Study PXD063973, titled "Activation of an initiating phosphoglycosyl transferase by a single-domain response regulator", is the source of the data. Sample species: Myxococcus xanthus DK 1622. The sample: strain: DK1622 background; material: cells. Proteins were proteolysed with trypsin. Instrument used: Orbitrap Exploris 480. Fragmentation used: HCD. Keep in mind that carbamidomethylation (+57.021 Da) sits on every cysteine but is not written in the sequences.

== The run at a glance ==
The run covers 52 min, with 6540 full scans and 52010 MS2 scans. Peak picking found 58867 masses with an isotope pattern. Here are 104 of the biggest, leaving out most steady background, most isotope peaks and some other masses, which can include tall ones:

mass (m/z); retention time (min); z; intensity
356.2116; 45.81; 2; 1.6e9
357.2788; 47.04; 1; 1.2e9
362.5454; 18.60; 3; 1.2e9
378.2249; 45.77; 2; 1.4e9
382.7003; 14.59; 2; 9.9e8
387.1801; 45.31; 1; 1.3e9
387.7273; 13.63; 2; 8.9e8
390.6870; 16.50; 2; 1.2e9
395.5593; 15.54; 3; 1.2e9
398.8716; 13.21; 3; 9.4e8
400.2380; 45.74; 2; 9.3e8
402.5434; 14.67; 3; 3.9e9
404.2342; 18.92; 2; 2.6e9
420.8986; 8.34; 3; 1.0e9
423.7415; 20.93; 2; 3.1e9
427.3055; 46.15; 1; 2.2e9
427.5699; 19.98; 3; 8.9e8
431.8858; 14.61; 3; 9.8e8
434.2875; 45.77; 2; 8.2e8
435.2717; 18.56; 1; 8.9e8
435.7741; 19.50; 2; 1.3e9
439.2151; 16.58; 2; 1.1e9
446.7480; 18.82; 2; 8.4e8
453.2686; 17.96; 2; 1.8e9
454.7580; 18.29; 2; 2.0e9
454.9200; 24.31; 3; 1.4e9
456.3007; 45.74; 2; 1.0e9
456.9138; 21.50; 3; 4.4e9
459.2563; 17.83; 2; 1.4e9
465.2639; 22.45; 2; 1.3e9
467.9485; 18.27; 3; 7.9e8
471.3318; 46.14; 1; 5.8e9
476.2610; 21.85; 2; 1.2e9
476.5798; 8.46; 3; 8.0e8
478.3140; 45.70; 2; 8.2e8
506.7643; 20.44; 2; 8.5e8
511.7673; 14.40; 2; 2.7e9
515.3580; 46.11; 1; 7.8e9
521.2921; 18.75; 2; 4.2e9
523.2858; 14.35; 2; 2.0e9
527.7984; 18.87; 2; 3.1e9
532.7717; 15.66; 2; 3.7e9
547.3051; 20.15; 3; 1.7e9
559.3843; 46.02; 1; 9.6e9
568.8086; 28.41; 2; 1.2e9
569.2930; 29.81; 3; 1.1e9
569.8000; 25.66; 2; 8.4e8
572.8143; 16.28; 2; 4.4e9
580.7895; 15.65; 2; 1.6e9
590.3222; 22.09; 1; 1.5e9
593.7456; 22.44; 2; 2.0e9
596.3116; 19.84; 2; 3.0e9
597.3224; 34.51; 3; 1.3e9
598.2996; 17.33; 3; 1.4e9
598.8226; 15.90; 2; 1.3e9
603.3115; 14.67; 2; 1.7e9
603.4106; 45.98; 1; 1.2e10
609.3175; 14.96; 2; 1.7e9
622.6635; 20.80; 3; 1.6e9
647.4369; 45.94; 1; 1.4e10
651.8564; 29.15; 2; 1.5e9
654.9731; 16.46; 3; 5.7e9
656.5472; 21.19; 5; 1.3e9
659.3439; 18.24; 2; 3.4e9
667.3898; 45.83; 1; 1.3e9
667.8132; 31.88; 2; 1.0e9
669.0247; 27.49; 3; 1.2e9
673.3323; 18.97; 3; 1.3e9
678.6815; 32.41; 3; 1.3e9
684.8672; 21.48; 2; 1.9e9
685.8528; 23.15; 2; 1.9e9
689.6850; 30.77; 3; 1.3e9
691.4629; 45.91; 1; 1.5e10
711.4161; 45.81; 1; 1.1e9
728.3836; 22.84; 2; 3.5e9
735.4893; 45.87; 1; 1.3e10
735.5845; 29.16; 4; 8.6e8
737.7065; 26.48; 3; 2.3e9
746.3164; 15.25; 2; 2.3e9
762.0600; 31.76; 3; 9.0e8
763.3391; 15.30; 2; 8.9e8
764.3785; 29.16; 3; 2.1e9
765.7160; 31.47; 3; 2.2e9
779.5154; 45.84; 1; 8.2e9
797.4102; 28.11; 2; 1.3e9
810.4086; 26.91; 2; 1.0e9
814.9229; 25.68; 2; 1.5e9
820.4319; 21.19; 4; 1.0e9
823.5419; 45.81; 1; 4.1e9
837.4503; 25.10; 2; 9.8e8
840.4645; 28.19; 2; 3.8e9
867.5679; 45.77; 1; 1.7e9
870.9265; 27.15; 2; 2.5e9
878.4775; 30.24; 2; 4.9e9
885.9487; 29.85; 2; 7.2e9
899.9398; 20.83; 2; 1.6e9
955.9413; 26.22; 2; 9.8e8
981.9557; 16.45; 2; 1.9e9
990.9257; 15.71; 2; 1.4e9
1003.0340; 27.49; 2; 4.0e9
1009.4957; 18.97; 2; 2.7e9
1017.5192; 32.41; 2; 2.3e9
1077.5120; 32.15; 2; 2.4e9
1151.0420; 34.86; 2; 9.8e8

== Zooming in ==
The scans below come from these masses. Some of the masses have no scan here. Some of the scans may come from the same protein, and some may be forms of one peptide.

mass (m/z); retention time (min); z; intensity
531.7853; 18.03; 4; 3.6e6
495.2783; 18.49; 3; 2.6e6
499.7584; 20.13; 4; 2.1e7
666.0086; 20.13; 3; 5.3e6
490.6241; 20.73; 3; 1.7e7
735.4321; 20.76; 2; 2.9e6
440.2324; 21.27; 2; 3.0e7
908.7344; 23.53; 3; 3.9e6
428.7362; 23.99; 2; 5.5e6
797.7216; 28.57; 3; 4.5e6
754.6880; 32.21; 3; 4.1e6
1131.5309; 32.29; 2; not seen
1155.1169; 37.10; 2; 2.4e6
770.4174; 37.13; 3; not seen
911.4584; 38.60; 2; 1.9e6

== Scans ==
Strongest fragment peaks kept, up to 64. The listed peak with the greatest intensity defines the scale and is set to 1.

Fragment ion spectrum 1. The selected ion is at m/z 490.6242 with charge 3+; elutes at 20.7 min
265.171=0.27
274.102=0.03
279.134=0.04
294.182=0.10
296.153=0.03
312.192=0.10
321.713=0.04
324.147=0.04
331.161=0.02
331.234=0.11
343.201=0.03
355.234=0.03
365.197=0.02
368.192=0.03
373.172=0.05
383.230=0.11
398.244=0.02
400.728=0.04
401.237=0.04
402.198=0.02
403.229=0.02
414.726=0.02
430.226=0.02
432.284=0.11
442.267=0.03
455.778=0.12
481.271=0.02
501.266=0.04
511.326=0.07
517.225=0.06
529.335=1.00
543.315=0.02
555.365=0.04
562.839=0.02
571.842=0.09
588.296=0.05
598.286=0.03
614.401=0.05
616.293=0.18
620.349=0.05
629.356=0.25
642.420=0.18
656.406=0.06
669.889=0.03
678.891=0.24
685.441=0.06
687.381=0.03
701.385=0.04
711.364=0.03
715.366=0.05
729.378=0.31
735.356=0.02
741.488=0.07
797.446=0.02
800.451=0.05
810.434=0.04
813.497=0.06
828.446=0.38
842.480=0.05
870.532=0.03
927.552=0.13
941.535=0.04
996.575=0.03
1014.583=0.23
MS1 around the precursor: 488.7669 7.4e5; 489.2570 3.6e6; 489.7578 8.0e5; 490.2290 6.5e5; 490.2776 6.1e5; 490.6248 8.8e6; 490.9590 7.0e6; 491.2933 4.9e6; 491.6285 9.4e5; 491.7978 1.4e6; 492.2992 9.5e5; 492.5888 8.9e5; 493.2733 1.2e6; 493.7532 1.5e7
Top candidate: IVDKSGEVLPTLAK (firm, 99%)
From: NAD-dependent protein deacylase (cobB, Q1D737)
Peak identities: 265.171 (y5++), 274.102 (internal-SGE), 294.182 (internal-LPT-H2O), 312.192 (internal-LPT), 321.713 (y6++), 331.161 (internal-DKS), 331.234 (y3), 365.197 (b7++), 373.172 (internal-SGEV), 383.230 (internal-PTLA), 402.198 (internal-KSGE), 414.726 (b8++), 432.284 (y4), 511.326 (y5-H2O), 529.335 (y5), 543.315 (b5), 562.839 (y11-H2O++), 571.842 (y11++), 620.349 (y12-H2O++), 629.356 (y12++), 642.420 (y6), 669.889 (y13-H2O++), 678.891 (y13++), 701.385 (a7), 711.364 (b7-H2O), 729.378 (b7), 741.488 (y7), 800.451 (a8), 810.434 (b8-H2O), 828.446 (b8), 870.532 (y8), 927.552 (y9), 941.535 (b9), 996.575 (y10-H2O), 1014.583 (y10)

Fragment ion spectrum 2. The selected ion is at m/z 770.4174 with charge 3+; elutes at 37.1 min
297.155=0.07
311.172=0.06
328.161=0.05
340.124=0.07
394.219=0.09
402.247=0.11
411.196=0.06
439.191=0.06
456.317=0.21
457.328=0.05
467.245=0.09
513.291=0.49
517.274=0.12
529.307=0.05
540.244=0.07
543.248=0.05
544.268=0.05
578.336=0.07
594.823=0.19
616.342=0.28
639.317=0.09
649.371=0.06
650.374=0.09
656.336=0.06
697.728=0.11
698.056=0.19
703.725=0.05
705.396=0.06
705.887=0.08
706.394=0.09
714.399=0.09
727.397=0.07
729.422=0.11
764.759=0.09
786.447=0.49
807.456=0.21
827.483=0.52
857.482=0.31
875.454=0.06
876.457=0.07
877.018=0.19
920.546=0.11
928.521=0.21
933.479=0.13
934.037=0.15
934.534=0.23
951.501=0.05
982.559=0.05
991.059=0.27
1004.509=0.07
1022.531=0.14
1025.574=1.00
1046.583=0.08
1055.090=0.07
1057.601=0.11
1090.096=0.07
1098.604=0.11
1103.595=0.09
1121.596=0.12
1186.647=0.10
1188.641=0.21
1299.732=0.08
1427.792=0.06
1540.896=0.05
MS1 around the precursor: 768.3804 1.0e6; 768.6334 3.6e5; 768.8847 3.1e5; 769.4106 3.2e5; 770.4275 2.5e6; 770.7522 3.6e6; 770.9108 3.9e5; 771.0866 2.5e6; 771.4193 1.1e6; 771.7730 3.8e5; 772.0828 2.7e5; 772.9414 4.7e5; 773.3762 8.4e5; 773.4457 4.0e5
Top candidate: FVFLAAGTSGAVYPAAGIVDQVR (firm, 99%)
From: NAD-dependent protein deacylase (cobB, Q1D737)
Peak identities: 297.155 (internal-PAAG), 402.247 (y3), 513.291 (y10++), 517.274 (y4), 578.336 (b5), 594.823 (y11++), 616.342 (y5), 649.371 (b6), 706.394 (b7), 729.422 (y6), 786.447 (y7), 857.482 (y8), 876.457 (b9-H2O), 928.521 (y9), 933.479 (b10-H2O), 951.501 (b10), 1022.531 (b11), 1025.574 (y10), 1103.595 (b12-H2O), 1121.596 (b12), 1188.641 (y11)
Looks chimeric with: LSQNNVLLQLEHISTYPLVK/3 at m/z 770.43, with 456.317 (y4), 656.336 (b6), 807.456 (y7), 920.546 (y8), 1057.601 (y9), 1186.647 (y10), 1299.732 (y11), 1427.792 (y12)

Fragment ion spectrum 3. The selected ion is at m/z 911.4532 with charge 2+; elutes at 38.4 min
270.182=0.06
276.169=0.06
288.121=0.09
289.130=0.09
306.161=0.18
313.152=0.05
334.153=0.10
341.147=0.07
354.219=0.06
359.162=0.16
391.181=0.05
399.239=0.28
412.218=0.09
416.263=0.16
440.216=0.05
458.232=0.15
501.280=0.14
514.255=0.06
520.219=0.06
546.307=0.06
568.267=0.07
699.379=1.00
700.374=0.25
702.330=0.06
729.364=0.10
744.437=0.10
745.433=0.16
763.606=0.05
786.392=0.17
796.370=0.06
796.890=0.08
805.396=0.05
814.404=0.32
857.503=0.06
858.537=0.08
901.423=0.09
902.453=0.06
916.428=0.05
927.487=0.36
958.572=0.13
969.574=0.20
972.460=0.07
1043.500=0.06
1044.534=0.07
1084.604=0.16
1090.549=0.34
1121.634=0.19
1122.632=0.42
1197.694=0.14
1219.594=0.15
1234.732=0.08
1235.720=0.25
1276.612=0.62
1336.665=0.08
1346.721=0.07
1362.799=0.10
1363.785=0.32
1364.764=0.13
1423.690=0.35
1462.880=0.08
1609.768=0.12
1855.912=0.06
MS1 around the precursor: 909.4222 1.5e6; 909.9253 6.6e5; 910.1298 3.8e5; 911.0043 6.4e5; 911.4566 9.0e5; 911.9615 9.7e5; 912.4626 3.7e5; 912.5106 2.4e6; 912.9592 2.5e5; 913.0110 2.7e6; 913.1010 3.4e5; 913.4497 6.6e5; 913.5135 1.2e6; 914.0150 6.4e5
Top candidate: IVWFGEYLDPADIQR (good, 90%)
From: NAD-dependent protein deacylase (cobB, Q1D737)
Peak identities: 306.161 (internal-WF-CO), 334.153 (internal-WF), 399.239 (b3), 416.263 (y3), 514.255 (y4-NH3), 520.219 (internal-WFGE), 546.307 (b4), 699.379 (y6), 796.370 (y13-H2O++), 805.396 (y13++), 814.404 (y7), 902.453 (p-H2O++), 927.487 (y8), 1090.549 (y9), 1219.594 (y10), 1276.612 (y11), 1423.690 (y12), 1609.768 (y13)

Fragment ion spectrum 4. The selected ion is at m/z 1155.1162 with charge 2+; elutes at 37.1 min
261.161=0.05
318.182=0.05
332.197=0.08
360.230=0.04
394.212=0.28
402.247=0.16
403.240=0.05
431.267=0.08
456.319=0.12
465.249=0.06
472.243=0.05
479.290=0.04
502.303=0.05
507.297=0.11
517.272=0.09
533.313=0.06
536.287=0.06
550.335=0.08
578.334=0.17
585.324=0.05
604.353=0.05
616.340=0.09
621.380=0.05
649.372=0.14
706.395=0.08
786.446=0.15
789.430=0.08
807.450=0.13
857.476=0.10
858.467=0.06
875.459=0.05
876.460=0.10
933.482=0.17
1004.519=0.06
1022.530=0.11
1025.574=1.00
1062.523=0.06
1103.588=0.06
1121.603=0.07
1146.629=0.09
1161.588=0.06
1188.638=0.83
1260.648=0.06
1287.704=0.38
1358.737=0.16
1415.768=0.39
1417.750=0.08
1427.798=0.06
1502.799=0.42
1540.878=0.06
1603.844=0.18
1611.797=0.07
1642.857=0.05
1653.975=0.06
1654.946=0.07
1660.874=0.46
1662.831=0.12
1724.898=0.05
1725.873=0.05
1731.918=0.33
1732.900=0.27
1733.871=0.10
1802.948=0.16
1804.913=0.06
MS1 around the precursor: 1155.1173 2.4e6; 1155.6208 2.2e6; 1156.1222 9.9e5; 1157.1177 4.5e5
Same neutral mass as scan 2, at another charge and at about the same time. The peaks in common include scan 2's b12, y3, y4, y5, y7, y8, y10 and y11.
Top candidate: FVFLAAGTSGAVYPAAGIVDQVR (firm, 99%)
From: NAD-dependent protein deacylase (cobB, Q1D737)
Peak identities: 261.161 (internal-FL), 332.197 (internal-FLA), 360.230 (internal-VFL), 394.212 (b3), 402.247 (y3), 431.267 (internal-VFLA), 507.297 (b4), 517.272 (y4), 550.335 (a5), 578.334 (b5), 616.340 (y5), 621.380 (a6), 649.372 (b6), 706.395 (b7), 786.446 (y7), 789.430 (b8-H2O), 807.450 (b8), 857.476 (y8), 876.460 (b9-H2O), 933.482 (b10-H2O), 1004.519 (b11-H2O), 1022.530 (b11), 1025.574 (y10), 1103.588 (b12-H2O), 1121.603 (b12), 1188.638 (y11), 1287.704 (y12), 1358.737 (y13), 1415.768 (y14), 1502.799 (y15), 1603.844 (y16), 1642.857 (y17-H2O), 1660.874 (y17), 1731.918 (y18), 1802.948 (y19)
Looks chimeric with: EGITAILSTYVVEPQFQGQTK/2 at m/z 1155.10, with 472.243 (b5), 585.324 (b6), 1062.523 (y9), 1161.588 (y10), 1611.797 (y14)

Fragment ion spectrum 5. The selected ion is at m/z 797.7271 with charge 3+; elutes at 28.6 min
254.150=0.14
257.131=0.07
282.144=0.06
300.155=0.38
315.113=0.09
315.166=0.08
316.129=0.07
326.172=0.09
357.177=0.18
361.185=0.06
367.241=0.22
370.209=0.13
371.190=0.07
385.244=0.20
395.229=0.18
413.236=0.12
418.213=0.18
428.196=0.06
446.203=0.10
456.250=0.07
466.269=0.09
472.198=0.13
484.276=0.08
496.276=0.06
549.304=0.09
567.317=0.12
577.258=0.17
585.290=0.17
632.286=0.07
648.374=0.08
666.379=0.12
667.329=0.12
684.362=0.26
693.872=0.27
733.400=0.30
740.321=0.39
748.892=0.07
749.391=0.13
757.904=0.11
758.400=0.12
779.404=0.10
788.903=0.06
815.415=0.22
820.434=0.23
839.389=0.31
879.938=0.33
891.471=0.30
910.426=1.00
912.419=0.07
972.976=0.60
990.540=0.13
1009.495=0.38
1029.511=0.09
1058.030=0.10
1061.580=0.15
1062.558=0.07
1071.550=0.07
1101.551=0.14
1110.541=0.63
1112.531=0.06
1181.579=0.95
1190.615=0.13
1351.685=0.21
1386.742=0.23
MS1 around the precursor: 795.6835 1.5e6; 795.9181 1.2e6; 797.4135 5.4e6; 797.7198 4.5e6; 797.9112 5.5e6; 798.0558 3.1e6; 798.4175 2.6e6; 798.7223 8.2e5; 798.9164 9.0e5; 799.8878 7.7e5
Top candidate: GMSGLWEDQPVEAVASPEGFRK with an M+1 precursor (good, 90%)
From: NAD-dependent protein deacylase (cobB, Q1D737)
Peak identities: 282.144 (internal-VEA-H2O), 300.155 (internal-VEA), 315.113 (b4-H2O), 326.172 (internal-PVE), 371.190 (internal-EAVA), 418.213 (a5), 428.196 (b5-H2O), 446.203 (b5), 496.276 (internal-PVEAV), 567.317 (internal-PVEAVA), 632.286 (b6), 693.872 (y13++), 733.400 (y6), 748.892 (y14-H2O++), 749.391 (y14-NH3++), 757.904 (y14++), 758.400 (y14++ 13C), 815.415 (y15++), 820.434 (y7), 879.938 (y16++), 891.471 (y8), 972.976 (y17++), 990.540 (y9), 1029.511 (y18++), 1058.030 (y19++), 1061.580 (y10), 1101.551 (y20++), 1190.615 (y11), 1386.742 (y13)

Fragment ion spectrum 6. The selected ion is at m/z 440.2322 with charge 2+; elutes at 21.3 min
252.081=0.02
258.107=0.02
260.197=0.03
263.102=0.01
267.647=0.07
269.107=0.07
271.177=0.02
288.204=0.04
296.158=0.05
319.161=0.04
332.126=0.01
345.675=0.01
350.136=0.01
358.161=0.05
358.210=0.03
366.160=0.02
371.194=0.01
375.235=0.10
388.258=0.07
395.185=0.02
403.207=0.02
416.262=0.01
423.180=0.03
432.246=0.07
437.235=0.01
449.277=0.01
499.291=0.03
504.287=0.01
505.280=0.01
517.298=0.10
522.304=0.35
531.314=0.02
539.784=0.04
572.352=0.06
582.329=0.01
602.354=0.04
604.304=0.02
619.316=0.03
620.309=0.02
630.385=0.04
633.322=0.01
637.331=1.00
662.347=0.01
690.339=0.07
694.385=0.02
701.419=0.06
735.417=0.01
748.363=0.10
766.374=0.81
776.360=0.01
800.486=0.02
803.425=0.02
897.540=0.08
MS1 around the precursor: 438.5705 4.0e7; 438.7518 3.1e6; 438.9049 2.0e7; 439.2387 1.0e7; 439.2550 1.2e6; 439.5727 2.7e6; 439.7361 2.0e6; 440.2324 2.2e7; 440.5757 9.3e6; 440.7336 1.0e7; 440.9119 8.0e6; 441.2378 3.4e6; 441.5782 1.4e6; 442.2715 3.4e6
Top candidate: IEDFSLR (firm, 99%)
From: NAD-dependent protein deacylase (cobB, Q1D737)
Peak identities: 263.102 (internal-DF), 271.177 (y2-NH3), 288.204 (y2), 332.126 (internal-DFS-H2O), 350.136 (internal-DFS), 358.161 (b3), 358.210 (y3-NH3), 375.235 (y3), 505.280 (y4-NH3), 522.304 (y4), 619.316 (y5-H2O), 620.309 (y5-NH3), 637.331 (y5), 748.363 (y6-H2O), 766.374 (y6)

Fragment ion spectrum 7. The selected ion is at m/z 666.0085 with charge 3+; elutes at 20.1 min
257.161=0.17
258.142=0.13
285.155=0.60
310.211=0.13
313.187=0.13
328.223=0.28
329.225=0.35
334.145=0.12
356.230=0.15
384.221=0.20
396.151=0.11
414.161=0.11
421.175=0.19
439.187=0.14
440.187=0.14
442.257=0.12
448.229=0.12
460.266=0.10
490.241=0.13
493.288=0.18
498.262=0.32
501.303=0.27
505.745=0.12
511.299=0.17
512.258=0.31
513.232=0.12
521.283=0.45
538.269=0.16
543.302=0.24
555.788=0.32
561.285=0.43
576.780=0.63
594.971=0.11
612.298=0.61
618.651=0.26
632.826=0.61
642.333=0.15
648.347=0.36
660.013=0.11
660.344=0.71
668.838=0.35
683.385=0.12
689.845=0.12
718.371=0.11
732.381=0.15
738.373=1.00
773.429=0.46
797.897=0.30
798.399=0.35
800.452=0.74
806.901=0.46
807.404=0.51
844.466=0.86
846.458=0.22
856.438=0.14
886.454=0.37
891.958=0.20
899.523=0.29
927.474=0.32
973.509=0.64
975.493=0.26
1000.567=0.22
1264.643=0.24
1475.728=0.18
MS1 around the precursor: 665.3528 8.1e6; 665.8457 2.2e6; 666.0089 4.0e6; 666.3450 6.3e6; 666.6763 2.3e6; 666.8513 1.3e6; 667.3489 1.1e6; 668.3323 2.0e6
Top candidate: AAAAVHPNPGHEALVAWER (firm, 99%)
From: NAD-dependent protein deacylase (cobB, Q1D737)
Peak identities: 257.161 (a4), 285.155 (b4), 313.187 (internal-AAAV), 356.230 (a5), 384.221 (b5), 448.229 (internal-VHPN), 490.241 (y3), 493.288 (a6), 512.258 (b11++), 521.283 (b6), 555.788 (y9++), 576.780 (b12++), 594.971 (y16+++), 612.298 (b13++), 618.651 (y17+++), 632.826 (y11++), 642.333 (y5-H2O), 660.344 (y5), 668.838 (b14++), 689.845 (y12++), 718.371 (b15++), 732.381 (b8), 738.373 (y13++), 773.429 (y6), 797.897 (y14-H2O++), 798.399 (y14-H2O++ 13C), 806.901 (y14++), 807.404 (y14++ 13C), 844.466 (y7), 856.438 (y15++), 886.454 (b10), 891.958 (y16++), 927.474 (y17++), 973.509 (y8), 1264.643 (y11), 1475.728 (y13)

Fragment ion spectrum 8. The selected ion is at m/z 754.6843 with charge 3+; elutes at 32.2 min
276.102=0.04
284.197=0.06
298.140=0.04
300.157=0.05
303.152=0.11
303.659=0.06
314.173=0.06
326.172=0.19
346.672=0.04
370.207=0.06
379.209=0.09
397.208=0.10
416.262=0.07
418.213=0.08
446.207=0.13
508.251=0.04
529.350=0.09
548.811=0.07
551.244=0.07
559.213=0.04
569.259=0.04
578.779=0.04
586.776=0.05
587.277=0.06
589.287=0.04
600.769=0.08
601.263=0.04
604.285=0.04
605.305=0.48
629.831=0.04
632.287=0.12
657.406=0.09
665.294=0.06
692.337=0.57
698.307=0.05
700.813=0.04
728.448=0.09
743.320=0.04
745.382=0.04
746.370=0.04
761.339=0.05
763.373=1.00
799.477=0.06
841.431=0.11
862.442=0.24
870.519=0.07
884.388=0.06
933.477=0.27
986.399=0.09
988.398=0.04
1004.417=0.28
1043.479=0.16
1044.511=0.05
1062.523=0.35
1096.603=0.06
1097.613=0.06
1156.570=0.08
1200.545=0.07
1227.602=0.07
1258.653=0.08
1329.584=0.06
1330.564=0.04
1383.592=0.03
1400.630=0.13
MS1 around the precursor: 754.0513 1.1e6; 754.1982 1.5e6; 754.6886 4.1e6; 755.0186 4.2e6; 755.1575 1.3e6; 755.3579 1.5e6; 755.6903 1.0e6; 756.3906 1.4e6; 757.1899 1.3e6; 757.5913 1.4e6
Top candidate: GMSGLWEDQPVEAVASPEGFR (firm, 99%)
From: NAD-dependent protein deacylase (cobB, Q1D737)
Peak identities: 276.102 (b3), 300.157 (internal-VEA), 303.152 (y5++), 326.172 (internal-PVE), 346.672 (y6++), 379.209 (y3), 397.208 (internal-PVEA), 418.213 (a5), 446.207 (b5), 508.251 (y4), 559.213 (internal-WEDQ), 605.305 (y5), 629.831 (y12++), 632.287 (b6), 692.337 (y6), 743.320 (b7-H2O), 761.339 (b7), 763.373 (y7), 862.442 (y8), 933.477 (y9), 986.399 (b9-H2O), 1004.417 (b9), 1044.511 (y10-H2O), 1062.523 (y10), 1200.545 (b11), 1258.653 (y12), 1329.584 (b12), 1383.592 (b13-NH3), 1400.630 (b13)

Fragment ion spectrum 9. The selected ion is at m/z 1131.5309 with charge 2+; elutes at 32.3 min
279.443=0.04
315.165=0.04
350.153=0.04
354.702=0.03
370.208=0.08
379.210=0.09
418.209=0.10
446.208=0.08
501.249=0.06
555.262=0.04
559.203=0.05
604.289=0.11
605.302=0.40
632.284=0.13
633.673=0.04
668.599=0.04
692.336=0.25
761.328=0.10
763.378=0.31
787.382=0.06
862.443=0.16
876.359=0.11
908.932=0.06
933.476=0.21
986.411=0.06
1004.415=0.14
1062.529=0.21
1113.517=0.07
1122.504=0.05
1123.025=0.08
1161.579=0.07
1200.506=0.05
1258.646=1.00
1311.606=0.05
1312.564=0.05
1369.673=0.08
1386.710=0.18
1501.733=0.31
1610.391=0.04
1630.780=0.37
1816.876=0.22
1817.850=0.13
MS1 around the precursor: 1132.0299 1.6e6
Same neutral mass as scan 8, at another charge and at about the same time. The peaks in common include scan 8's y3, y5, y6, y7, y8, y9, y10 and y12.
Top candidate: GMSGLWEDQPVEAVASPEGFR (firm, 99%)
From: NAD-dependent protein deacylase (cobB, Q1D737)
Peak identities: 379.210 (y3), 446.208 (b5), 604.289 (a6), 605.302 (y5), 632.284 (b6), 692.336 (y6), 761.328 (b7), 763.378 (y7), 862.443 (y8), 876.359 (b8), 908.932 (y16++), 933.476 (y9), 986.411 (b9-H2O), 1004.415 (b9), 1062.529 (y10), 1123.025 (p-NH3++), 1161.579 (y11), 1258.646 (y12), 1312.564 (b12-NH3), 1369.673 (y13-NH3), 1386.710 (y13), 1501.733 (y14), 1630.780 (y15), 1816.876 (y16)

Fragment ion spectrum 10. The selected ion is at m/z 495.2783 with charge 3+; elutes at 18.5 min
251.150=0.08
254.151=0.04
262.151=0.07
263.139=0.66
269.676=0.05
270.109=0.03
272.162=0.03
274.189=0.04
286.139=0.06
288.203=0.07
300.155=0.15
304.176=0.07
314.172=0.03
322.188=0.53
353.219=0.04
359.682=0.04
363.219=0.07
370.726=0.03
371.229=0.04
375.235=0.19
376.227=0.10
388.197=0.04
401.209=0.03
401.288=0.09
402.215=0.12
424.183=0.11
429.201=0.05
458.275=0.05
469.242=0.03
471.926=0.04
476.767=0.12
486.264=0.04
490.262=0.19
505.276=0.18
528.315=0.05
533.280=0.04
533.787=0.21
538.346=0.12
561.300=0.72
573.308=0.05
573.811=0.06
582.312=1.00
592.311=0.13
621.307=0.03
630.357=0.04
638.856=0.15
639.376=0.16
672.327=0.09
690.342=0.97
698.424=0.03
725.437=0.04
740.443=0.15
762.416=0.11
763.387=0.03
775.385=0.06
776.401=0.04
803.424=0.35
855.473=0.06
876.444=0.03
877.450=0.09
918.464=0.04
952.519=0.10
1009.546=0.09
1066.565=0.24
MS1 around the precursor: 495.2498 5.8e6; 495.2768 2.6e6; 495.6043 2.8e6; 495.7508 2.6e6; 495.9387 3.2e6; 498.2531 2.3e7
Top candidate: none found
Several fragments fit a peptide of similar m/z: AHLPGGPDTTHLLR/3 at m/z 495.60, with 288.203 (y2), 322.188 (b3), 401.288 (y3), 533.280 (b6), 538.346 (y4), 740.443 (y6), 855.473 (y7), 952.519 (y8), 1009.546 (y9), 1066.565 (y10)

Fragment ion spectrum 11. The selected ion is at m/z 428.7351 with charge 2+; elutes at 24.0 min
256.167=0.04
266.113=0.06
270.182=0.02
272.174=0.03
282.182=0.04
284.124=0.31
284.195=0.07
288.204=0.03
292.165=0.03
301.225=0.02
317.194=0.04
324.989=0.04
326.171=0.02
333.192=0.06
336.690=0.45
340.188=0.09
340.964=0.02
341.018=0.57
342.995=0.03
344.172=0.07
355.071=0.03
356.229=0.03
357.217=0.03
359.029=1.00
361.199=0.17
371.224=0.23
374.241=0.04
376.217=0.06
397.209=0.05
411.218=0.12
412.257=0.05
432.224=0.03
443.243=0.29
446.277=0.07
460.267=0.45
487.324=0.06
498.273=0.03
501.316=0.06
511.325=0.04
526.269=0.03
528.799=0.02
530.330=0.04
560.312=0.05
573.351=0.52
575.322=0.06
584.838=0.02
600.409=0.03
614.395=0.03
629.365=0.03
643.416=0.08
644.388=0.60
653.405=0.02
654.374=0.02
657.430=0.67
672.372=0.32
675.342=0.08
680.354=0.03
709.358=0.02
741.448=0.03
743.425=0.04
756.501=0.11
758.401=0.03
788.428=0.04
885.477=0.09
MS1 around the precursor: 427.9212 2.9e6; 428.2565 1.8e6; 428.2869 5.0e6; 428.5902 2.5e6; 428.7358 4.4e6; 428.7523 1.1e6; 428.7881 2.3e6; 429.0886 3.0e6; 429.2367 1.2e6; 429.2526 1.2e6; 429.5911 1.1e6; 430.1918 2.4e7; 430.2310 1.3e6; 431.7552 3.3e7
Top candidate: DPALVWR (good, 90%)
From: NAD-dependent protein deacylase (cobB, Q1D737)
Peak identities: 266.113 (b3-H2O), 282.182 (internal-PAL), 284.124 (b3), 344.172 (y2-NH3), 361.199 (y2), 371.224 (y6++), 397.209 (b4), 443.243 (y3-NH3), 460.267 (y3), 573.351 (y4), 644.388 (y5), 741.448 (y6)
Looks chimeric with: ILGIPLDKDAAR/3 at m/z 427.92, with 284.195 (b3), 317.194 (y3), 432.224 (y4), 560.312 (y5), 675.342 (y6), 788.428 (y7), 885.477 (y8)

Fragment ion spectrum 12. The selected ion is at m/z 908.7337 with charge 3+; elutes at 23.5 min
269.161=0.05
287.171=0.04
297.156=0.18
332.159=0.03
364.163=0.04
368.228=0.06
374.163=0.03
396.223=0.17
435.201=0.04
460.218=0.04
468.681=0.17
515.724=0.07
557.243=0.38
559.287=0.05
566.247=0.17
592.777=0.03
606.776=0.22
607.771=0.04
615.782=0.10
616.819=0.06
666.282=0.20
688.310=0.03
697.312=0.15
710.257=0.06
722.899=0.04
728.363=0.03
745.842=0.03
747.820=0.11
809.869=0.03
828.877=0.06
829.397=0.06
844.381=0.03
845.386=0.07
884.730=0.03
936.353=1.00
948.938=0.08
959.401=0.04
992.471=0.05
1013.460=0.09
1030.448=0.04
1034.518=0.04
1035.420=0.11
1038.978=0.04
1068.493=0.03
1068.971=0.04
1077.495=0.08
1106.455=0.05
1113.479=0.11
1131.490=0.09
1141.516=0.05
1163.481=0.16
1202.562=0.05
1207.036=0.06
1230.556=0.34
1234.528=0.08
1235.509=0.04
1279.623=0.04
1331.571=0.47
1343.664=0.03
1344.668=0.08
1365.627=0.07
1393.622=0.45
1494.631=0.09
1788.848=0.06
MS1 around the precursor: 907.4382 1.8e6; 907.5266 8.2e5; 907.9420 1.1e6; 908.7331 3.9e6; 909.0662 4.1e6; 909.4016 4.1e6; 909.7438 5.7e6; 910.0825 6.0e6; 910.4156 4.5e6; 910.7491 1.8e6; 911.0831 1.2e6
Top candidate: CGRPPFEDATVYPAGAVPECDACGK (firm, 99%)
From: NAD-dependent protein deacylase (cobB, Q1D737)
Peak identities: 297.156 (internal-PAGA), 332.159 (internal-YPA), 364.163 (y3), 374.163 (b3), 396.223 (internal-PAGAV), 435.201 (y4), 468.681 (y8++), 515.724 (b9++), 557.243 (b10-H2O++), 566.247 (b10++), 606.776 (b11-H2O++), 615.782 (b11++), 666.282 (y13++), 688.310 (b12-H2O++), 697.312 (b12++), 710.257 (y6), 745.842 (b13++), 747.820 (y14++), 809.869 (b15++), 844.381 (b7), 845.386 (b16++), 936.353 (y8), 959.401 (b8), 1030.448 (b9), 1035.420 (y9), 1106.455 (y10), 1113.479 (b10-H2O), 1131.490 (b10), 1163.481 (y11), 1202.562 (a11), 1230.556 (b11), 1234.528 (y12), 1331.571 (y13), 1365.627 (a12), 1393.622 (b12), 1494.631 (y14), 1788.848 (b17)

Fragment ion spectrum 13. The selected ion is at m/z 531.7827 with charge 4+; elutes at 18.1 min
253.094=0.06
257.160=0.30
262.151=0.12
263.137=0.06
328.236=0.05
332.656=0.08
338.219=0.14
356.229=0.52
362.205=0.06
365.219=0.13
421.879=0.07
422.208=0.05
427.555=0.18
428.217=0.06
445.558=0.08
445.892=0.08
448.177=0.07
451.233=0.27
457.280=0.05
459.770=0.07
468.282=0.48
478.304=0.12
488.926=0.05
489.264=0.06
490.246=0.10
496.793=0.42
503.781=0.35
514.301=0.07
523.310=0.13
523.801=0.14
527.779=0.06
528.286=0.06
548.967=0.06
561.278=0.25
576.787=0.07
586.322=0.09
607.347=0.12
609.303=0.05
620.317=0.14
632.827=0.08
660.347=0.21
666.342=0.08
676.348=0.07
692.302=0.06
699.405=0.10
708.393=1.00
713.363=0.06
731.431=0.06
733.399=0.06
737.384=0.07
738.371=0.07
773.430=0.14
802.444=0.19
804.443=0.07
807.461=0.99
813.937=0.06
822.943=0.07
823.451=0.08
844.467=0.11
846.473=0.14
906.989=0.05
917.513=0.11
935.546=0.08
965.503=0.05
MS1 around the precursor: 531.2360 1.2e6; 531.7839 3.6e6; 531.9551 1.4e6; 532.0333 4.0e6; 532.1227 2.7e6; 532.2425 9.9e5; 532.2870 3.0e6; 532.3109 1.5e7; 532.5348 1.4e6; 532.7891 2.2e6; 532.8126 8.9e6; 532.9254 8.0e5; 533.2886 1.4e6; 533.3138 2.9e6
Compared with scan 7, the neutral mass is about 128.10 Da heavier. Shared peaks include scan 7's y5, y6, y7, y11++ and y13++. Moved by the same mass, divided by the ion's charge: that scan's b13++ to 676.348 (b14++ here).
Top candidate: KAAAAVHPNPGHEALVAWER (good, 90%)
From: NAD-dependent protein deacylase (cobB, Q1D737)
Peak identities: 427.555 (b13+++), 451.233 (b14+++), 488.926 (b15+++), 489.264 (b15+++ 13C), 561.278 (y4), 632.827 (y11++), 660.347 (y5), 676.348 (b14++), 738.371 (y13++), 773.430 (y6), 844.467 (y7)
Looks chimeric with: AGKVTELFAK/2 at m/z 532.31, with 257.160 (b3), 356.229 (b4), 365.219 (y3), 457.280 (b5), 478.304 (y4), 586.322 (b6), 607.347 (y5), 699.405 (b7), 708.393 (y6), 807.461 (y7), 846.473 (b8), 917.513 (b9)

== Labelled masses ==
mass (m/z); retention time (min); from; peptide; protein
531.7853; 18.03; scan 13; KAAAAVHPNPGHEALVAWER; cobB
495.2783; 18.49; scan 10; not assigned; -
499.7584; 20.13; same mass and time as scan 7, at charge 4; AAAAVHPNPGHEALVAWER; cobB
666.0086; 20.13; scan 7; AAAAVHPNPGHEALVAWER; cobB
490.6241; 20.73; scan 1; IVDKSGEVLPTLAK; cobB
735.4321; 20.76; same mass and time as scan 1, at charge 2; IVDKSGEVLPTLAK; cobB
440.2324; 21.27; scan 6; IEDFSLR; cobB
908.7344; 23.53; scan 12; CGRPPFEDATVYPAGAVPECDACGK; cobB
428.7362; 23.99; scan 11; DPALVWR; cobB
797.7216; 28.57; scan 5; GMSGLWEDQPVEAVASPEGFRK with an M+1 precursor; cobB
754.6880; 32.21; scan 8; GMSGLWEDQPVEAVASPEGFR; cobB
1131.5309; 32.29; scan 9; GMSGLWEDQPVEAVASPEGFR; cobB
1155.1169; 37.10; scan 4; FVFLAAGTSGAVYPAAGIVDQVR; cobB
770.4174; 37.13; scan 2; FVFLAAGTSGAVYPAAGIVDQVR; cobB
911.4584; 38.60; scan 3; IVWFGEYLDPADIQR; cobB

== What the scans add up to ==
- Scans 1, 2, 3, 4, 5, 6, 7, 8, 9, 11, 12 and 13: 10 peptides of NAD-dependent protein deacylase (cobB, Q1D737). These scans cover residues 31-59, 66-85, 125-149, 155-176, 184-206 and 230-243 of its 245 residues.